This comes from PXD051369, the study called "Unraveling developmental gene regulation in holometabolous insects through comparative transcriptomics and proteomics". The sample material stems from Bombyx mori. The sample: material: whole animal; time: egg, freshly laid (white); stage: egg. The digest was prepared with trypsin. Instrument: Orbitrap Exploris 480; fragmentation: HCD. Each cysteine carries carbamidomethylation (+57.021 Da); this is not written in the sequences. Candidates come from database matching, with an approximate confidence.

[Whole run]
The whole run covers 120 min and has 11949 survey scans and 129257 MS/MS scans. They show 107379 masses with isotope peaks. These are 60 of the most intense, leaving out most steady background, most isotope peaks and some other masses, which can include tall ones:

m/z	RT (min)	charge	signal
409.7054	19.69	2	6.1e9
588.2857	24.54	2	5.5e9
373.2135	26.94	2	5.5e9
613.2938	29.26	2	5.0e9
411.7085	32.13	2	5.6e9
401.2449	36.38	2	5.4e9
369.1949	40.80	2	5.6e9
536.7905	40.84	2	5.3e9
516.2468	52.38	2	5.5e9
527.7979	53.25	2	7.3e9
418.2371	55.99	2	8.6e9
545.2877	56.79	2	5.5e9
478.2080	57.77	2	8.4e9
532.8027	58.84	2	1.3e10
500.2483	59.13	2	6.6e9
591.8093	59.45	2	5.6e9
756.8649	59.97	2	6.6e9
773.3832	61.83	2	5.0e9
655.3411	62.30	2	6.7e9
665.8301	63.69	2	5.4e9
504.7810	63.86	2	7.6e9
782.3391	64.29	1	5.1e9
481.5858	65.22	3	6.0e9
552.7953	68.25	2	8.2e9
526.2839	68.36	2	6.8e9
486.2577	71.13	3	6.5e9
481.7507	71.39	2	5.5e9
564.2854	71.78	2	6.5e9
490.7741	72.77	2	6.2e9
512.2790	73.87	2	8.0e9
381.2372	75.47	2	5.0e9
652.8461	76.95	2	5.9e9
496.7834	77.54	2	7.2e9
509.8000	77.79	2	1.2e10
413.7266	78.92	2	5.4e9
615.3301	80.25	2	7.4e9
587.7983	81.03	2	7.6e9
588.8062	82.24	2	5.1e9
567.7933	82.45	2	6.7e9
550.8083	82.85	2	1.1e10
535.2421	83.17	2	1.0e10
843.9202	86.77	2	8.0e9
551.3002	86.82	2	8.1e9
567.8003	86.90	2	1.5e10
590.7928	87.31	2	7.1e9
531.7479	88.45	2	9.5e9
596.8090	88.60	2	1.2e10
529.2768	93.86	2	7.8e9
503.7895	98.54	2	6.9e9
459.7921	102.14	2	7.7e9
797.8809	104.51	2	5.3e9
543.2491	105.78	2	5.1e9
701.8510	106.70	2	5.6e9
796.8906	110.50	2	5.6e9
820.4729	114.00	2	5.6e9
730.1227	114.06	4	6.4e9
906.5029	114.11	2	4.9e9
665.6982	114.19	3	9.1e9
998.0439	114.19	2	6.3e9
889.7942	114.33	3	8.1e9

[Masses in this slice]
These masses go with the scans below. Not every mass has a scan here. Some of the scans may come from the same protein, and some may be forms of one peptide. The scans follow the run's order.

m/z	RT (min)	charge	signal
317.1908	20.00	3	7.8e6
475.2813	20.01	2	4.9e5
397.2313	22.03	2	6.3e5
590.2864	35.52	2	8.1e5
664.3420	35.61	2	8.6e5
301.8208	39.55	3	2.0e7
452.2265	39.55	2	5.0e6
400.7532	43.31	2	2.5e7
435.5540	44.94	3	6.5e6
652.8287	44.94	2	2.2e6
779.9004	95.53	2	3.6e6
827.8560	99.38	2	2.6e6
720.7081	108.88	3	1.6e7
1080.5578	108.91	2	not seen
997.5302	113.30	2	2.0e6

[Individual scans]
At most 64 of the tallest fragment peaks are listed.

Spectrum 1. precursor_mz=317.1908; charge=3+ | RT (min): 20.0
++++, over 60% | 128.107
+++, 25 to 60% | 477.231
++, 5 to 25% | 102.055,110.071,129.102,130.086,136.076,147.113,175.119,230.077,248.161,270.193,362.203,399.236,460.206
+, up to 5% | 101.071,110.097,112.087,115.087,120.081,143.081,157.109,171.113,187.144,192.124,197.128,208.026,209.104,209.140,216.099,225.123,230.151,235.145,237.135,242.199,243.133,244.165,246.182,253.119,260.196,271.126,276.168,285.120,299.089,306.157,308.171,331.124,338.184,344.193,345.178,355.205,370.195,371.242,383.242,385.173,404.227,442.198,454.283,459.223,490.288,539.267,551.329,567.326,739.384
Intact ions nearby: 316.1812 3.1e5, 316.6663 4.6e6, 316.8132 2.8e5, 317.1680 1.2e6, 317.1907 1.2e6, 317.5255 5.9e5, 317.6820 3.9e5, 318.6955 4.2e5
Ion assignments: 147.113 y_1, 246.182 y_2, 383.242 y_3, 192.124 y_3^2+, 551.329 y_5, 276.168 y_5^2+, 270.193 b_2, 399.236 b_3, 567.326 b_5, 129.102 y_1-H2O, 130.086 y_1-NH3, 242.199 a_2, 371.242 a_3, 306.157 internal-PAH, 308.171 internal-AHV, 102.055 immonium E, 110.071 immonium H, 112.087 immonium R-NH3
Leading candidate: RLEPAHVK
ID confidence: confident, 99%
Competing matches: -

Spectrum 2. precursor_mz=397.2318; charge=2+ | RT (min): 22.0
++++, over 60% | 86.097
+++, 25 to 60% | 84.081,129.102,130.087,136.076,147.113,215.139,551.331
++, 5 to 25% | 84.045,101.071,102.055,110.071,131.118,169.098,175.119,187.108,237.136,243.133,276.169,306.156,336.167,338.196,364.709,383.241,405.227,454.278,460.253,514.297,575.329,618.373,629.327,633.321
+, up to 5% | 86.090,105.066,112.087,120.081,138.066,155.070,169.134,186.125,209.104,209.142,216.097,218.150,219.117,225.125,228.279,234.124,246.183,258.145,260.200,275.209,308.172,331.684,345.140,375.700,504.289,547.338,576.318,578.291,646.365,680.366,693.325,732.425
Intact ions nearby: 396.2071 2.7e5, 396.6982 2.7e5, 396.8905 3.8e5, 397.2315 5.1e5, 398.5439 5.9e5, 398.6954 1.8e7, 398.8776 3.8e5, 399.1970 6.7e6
Compared with scan 1, the neutral mass is about 156.10 Da lighter. The peaks in common include scan 1's y_1, y_2, y_3, y_5 and y_5^2+. Shifted by that mass: that scan's b_3 to 243.133 (b_2 here).
Ion assignments: 147.113 y_1, 246.183 y_2, 383.241 y_3, 454.278 y_4, 551.331 y_5, 276.169 y_5^2+, 243.133 b_2, 129.102 y_1-H2O, 130.087 y_1-NH3, 331.684 y_6-H2O^2+, 225.125 b_2-H2O, 215.139 a_2, 169.098 internal-PA, 209.104 internal-AH, 209.142 internal-HV-CO, 237.136 internal-HV, 306.156 internal-PAH, 308.172 internal-AHV, 405.227 internal-PAHV, 84.045 immonium E-H2O, 84.081 immonium K-NH3, 86.097 immonium L/I, 102.055 immonium E, 110.071 immonium H
Leading candidate: LEPAHVK
ID confidence: fairly confident, 95%
Competing matches: -

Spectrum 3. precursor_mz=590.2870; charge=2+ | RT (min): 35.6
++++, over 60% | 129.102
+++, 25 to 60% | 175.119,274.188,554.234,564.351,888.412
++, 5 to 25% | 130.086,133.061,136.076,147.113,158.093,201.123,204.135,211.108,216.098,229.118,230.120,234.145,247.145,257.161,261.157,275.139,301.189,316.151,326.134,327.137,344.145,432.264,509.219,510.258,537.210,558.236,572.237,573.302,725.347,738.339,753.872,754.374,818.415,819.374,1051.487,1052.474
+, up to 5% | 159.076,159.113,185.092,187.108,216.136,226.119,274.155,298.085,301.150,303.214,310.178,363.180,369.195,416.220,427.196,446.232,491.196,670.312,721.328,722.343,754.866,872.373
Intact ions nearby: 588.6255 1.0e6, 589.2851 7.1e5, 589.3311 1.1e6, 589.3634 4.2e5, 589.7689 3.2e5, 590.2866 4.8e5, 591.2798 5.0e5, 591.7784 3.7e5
Ion assignments: 147.113 y_1, 234.145 y_2, 510.258 y_4, 725.347 y_6, 363.180 y_6^2+, 888.412 y_7, 1051.487 y_8, 670.312 b_5, 129.102 y_1-H2O, 130.086 y_1-NH3, 216.136 y_2-H2O, 274.155 b_2-H2O, 275.139 b_2-NH3, 136.076 immonium Y
Leading candidate: KYYSQFESK
ID confidence: confident, 99%
Competing matches: -

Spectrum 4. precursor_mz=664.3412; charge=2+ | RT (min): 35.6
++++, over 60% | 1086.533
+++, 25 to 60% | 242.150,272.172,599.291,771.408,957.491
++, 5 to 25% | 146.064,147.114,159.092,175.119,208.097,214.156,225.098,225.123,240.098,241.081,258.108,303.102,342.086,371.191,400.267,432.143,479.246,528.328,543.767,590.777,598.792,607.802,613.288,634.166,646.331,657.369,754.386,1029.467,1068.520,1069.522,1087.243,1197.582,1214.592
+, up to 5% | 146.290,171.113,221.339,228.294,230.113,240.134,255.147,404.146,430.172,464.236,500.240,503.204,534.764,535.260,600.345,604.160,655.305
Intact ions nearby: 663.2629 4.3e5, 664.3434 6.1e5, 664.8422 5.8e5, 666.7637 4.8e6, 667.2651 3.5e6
Ion assignments: 175.119 y_1, 272.172 y_2, 400.267 y_3, 528.328 y_4, 657.369 y_5, 771.408 y_6, 957.491 y_7, 479.246 y_7^2+, 1086.533 y_8, 543.767 y_8^2+, 1214.592 y_9, 607.802 y_9^2+, 242.150 b_2, 371.191 b_3, 255.147 y_2-NH3, 754.386 y_6-NH3, 1068.520 y_8-H2O, 534.764 y_8-H2O^2+, 535.260 y_8-NH3^2+, 598.792 y_9-H2O^2+, 599.291 y_9-NH3^2+, 225.123 b_2-NH3, 214.156 a_2, 230.113 internal-QE-CO, 240.098 internal-QE-H2O, 258.108 internal-QE, 430.172 internal-EWN, 159.092 immonium W
Leading candidate: IQEWNEQKPR
ID confidence: confident, 99%
Competing matches: -

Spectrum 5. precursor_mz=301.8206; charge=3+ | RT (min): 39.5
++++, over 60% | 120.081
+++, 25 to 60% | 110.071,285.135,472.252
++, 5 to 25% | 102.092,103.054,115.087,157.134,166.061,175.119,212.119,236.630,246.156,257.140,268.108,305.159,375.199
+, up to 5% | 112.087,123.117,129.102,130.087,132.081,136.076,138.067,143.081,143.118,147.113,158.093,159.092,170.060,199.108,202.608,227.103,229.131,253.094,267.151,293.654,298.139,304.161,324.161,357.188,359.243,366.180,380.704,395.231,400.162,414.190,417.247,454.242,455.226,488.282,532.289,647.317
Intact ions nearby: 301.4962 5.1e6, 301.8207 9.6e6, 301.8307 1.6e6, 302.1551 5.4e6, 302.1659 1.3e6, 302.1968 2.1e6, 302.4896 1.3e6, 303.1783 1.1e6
Ion assignments: 175.119 y_1, 246.156 y_2, 375.199 y_3, 472.252 y_4, 236.630 y_4^2+, 305.159 y_5^2+, 158.093 y_1-NH3, 229.131 y_2-NH3, 357.188 y_3-H2O, 454.242 y_4-H2O, 455.226 y_4-NH3, 414.190 b_3-H2O, 267.151 a_2, 199.108 internal-PE-CO, 227.103 internal-PE, 257.140 internal-FH-CO, 285.135 internal-FH, 298.139 internal-PEA, 110.071 immonium H, 112.087 immonium R-NH3, 120.081 immonium F
Leading candidate: FFHPEAR
ID confidence: confident, 99%
Competing matches: -

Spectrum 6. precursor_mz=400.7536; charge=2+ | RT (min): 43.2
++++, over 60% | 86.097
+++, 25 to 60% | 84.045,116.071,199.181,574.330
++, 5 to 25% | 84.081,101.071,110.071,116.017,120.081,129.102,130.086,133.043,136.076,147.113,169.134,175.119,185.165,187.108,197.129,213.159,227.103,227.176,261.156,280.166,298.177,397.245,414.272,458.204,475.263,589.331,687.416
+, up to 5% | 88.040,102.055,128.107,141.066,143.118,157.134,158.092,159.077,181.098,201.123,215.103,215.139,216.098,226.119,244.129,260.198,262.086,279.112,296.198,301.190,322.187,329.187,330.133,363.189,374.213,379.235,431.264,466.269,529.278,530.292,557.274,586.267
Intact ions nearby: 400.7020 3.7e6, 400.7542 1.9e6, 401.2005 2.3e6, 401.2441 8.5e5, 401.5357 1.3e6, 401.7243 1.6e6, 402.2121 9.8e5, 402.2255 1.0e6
Ion assignments: 175.119 y_1, 374.213 y_3, 475.263 y_4, 574.330 y_5, 687.416 y_6, 227.176 b_2, 158.092 y_1-NH3, 199.181 a_2, 84.045 immonium Q-NH3, 86.097 immonium L/I, 101.071 immonium Q
Leading candidate: LLVTQAR
ID confidence: fairly confident, 95%
Competing matches: -

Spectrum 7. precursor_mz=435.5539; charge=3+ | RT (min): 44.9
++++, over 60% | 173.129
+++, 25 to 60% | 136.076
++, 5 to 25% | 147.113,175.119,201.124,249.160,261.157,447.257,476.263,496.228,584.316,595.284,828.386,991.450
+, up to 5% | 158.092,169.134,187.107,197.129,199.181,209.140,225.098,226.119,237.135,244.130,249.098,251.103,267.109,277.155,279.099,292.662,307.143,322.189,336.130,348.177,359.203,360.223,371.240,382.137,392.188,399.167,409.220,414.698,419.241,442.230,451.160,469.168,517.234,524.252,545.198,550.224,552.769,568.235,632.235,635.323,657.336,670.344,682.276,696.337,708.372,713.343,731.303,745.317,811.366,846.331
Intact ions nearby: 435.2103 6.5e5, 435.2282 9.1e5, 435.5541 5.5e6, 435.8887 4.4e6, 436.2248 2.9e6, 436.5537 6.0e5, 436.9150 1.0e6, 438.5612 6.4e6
Ion assignments: 147.113 y_1, 261.157 y_2, 360.223 y_3, 447.257 y_4, 584.316 y_5, 292.662 y_5^2+, 828.386 y_7, 414.698 y_7^2+, 991.450 y_8, 496.228 y_8^2+, 552.769 y_9^2+, 201.124 b_2, 244.130 y_2-NH3, 696.337 y_6-NH3, 348.177 y_6-H2O^2+, 811.366 y_7-NH3, 173.129 a_2, 187.107 internal-SV, 225.098 internal-HS, 249.098 internal-EH-H2O, 249.160 internal-LY-CO, 251.103 internal-YD-CO, 267.109 internal-EH, 277.155 internal-LY, 279.099 internal-YD, 382.137 internal-DEH, 469.168 internal-DEHS, 545.198 internal-YDEH, 136.076 immonium Y
Leading candidate: SILYDEHSVNK
ID confidence: confident, 99%
Competing matches: -

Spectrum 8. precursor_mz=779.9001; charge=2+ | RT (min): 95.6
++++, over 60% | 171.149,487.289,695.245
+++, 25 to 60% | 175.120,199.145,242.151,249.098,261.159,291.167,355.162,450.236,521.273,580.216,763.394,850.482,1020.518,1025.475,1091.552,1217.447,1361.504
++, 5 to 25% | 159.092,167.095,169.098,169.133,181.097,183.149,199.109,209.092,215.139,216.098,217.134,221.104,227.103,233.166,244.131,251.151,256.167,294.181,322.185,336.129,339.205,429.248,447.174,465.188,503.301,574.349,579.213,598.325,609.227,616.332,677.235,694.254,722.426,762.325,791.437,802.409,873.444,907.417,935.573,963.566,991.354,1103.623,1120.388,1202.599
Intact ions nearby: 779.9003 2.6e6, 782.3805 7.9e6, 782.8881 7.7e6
Ion assignments: 291.167 y_3, 487.289 y_5, 616.332 y_6, 802.409 y_7, 873.444 y_8, 1020.518 y_9, 1091.552 y_10, 227.103 b_2, 598.325 y_6-H2O, 1202.599 y_11-NH3, 209.092 b_2-H2O, 450.236 b_4-H2O, 521.273 b_5-H2O, 199.109 a_2, 244.131 internal-VGS, 339.205 internal-PIQ, 159.092 immonium W
Leading candidate: EPIQAFAWEPVGSK
ID confidence: confident, 99%
Competing matches: -

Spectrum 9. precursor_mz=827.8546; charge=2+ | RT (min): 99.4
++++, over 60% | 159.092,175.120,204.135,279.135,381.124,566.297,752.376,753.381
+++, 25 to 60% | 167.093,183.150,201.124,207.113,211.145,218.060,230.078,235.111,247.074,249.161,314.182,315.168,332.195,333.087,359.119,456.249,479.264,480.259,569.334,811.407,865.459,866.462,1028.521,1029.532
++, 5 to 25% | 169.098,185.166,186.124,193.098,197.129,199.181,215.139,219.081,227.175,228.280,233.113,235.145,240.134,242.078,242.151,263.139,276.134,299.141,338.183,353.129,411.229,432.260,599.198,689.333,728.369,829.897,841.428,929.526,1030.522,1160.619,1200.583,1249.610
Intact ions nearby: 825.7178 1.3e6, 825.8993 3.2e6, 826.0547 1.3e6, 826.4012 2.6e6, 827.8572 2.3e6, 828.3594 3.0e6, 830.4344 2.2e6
Ion assignments: 204.135 y_2, 332.195 y_3, 479.264 y_4, 566.297 y_5, 752.376 y_6, 865.459 y_7, 1028.521 y_8, 247.074 b_2, 186.124 y_2-H2O, 314.182 y_3-H2O, 315.168 y_3-NH3, 219.081 a_2, 333.087 internal-DCG, 381.124 internal-CGY, 159.092 immonium W, 1029.532 y_8 13C
Leading candidate: MDCGYYIWSFQGK
ID confidence: confident, 99%
Competing matches: -

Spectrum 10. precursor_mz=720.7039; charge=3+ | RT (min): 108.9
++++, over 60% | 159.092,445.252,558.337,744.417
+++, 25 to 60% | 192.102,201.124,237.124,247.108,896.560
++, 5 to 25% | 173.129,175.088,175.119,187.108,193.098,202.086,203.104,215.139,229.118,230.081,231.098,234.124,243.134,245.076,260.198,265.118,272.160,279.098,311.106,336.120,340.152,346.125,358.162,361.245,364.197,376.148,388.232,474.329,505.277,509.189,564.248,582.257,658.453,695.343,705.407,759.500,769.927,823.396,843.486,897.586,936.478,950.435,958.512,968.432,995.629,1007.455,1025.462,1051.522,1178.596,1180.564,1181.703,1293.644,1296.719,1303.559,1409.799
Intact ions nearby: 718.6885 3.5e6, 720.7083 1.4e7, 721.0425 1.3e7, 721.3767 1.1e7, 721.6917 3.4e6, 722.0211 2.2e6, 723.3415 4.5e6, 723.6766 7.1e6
Ion assignments: 260.198 y_2, 361.245 y_3, 474.329 y_4, 658.453 y_6, 759.500 y_7, 896.560 y_8, 995.629 y_9, 1181.703 y_11, 1296.719 y_12, 1409.799 y_13, 705.407 y_13^2+, 769.927 y_14^2+, 265.118 b_2, 509.189 b_4, 247.108 b_2-H2O, 376.148 b_3-H2O, 237.124 a_2, 340.152 internal-EDL-H2O, 346.125 internal-TED, 358.162 internal-EDL
Leading candidate: YTEDLELDDAVHTAILTLK
ID confidence: fairly confident, 90%
Competing matches: -
Probably mixed in: NFELNIHLEGNFDLTGATR (3+), giving 175.119 y_1, 505.277 y_5, 1051.522 y_10, 1180.564 y_11, 1293.644 y_12

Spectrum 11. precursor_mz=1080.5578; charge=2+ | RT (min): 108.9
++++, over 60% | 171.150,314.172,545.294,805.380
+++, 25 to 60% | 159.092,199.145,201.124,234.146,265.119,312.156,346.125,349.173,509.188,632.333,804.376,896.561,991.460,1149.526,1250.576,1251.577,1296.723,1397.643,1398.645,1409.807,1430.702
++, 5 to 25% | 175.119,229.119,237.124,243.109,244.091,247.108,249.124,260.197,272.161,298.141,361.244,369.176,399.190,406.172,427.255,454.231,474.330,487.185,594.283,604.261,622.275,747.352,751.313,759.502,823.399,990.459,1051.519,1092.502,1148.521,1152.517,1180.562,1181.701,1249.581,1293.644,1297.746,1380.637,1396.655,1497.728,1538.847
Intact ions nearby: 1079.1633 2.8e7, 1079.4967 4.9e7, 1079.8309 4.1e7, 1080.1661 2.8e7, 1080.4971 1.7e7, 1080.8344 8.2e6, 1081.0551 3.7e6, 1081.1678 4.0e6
The same neutral mass as scan 10, at another charge and at about the same time. Recurring here: scan 10's y_2, y_3, y_4, y_7, y_8, y_11, y_12 and y_13.
Ion assignments: 260.197 y_2, 361.244 y_3, 474.330 y_4, 759.502 y_7, 896.561 y_8, 1181.701 y_11, 1296.723 y_12, 1409.807 y_13, 1538.847 y_14, 265.119 b_2, 509.188 b_4, 622.275 b_5, 751.313 b_6, 247.108 b_2-H2O, 604.261 b_5-H2O, 237.124 a_2, 346.125 internal-TED
Leading candidate: YTEDLELDDAVHTAILTLK
ID confidence: confident, 99%
Competing matches: -
Probably mixed in: VVDLSASFEGSQDQNYVFTGTWGDSPVDSK (3+), giving 199.145 b_2, 234.146 y_2, 314.172 b_3, 349.173 y_3, 427.255 b_4, 545.294 y_5, 747.352 y_7, 804.376 y_8, 990.459 y_9, 1148.521 y_11, 1249.581 y_12

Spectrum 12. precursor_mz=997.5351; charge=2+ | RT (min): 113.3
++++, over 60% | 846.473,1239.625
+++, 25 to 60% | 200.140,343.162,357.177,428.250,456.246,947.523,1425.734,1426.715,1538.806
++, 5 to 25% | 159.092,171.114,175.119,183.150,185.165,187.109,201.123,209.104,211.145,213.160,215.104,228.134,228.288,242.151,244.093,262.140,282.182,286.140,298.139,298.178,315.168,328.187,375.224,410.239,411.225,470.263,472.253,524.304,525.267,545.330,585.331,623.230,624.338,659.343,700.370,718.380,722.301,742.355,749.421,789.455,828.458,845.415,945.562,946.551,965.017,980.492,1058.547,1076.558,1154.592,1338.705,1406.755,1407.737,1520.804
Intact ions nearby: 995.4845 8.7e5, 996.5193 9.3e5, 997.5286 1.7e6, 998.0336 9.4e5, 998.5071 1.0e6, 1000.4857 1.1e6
Ion assignments: 262.140 y_2, 375.224 y_3, 545.330 y_5, 749.421 y_7, 846.473 y_8, 947.523 y_9, 1076.558 y_10, 1239.625 y_11, 1338.705 y_12, 1425.734 y_13, 1538.806 y_14, 171.114 b_2, 242.151 b_3, 357.177 b_4, 456.246 b_5, 828.458 y_8-H2O, 1058.547 y_10-H2O, 1520.804 y_14-H2O, 428.250 a_5, 185.165 internal-VL-CO, 187.109 internal-SV, 201.123 internal-LS, 213.160 internal-VL, 215.104 internal-DV, 244.093 internal-GAD, 286.140 internal-ADV, 328.187 internal-DVL, 343.162 internal-GADV, 472.253 internal-PGFGL
Leading candidate: IGADVLSVYETPGFGLLDK
ID confidence: fairly confident, 90%
Competing matches: -

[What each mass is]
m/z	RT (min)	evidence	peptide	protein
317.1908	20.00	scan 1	RLEPAHVK	Proteasome subunit alpha type (Q1HQB7)
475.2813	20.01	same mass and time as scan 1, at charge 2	RLEPAHVK	Proteasome subunit alpha type (Q1HQB7)
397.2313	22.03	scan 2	LEPAHVK	Proteasome subunit alpha type (Q1HQB7)
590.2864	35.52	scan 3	KYYSQFESK	eIF3-S9
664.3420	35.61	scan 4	IQEWNEQKPR	eIF3-S9
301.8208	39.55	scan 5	FFHPEAR	eIF3-S9
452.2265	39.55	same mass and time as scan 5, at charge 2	FFHPEAR	eIF3-S9
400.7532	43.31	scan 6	LLVTQAR	Proteasome subunit alpha type (Q1HQB7)
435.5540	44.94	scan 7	SILYDEHSVNK	Proteasome subunit alpha type (Q1HQB7)
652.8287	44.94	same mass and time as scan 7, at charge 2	SILYDEHSVNK	Proteasome subunit alpha type (Q1HQB7)
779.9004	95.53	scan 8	EPIQAFAWEPVGSK	eIF3-S9
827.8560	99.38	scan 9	MDCGYYIWSFQGK	eIF3-S9
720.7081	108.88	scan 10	YTEDLELDDAVHTAILTLK	Proteasome subunit alpha type (Q1HQB7)
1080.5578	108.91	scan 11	YTEDLELDDAVHTAILTLK	Proteasome subunit alpha type (Q1HQB7)
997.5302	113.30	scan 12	IGADVLSVYETPGFGLLDK	eIF3-S9

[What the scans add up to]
- Scans 1, 2, 6, 7, 10 and 11: 5 peptides of Proteasome subunit alpha type (Q1HQB7). These scans cover residues 54-64, 85-91, 178-196 and 220-227 of its 234 residues.
- Scans 3, 4, 5, 8, 9 and 12: 6 peptides of Eukaryotic translation initiation factor 3 subunit B (eIF3-S9, Q1HDZ5). These scans cover residues 247-253, 317-335, 447-460, 561-573, 610-618 and 649-658 of its 695 residues.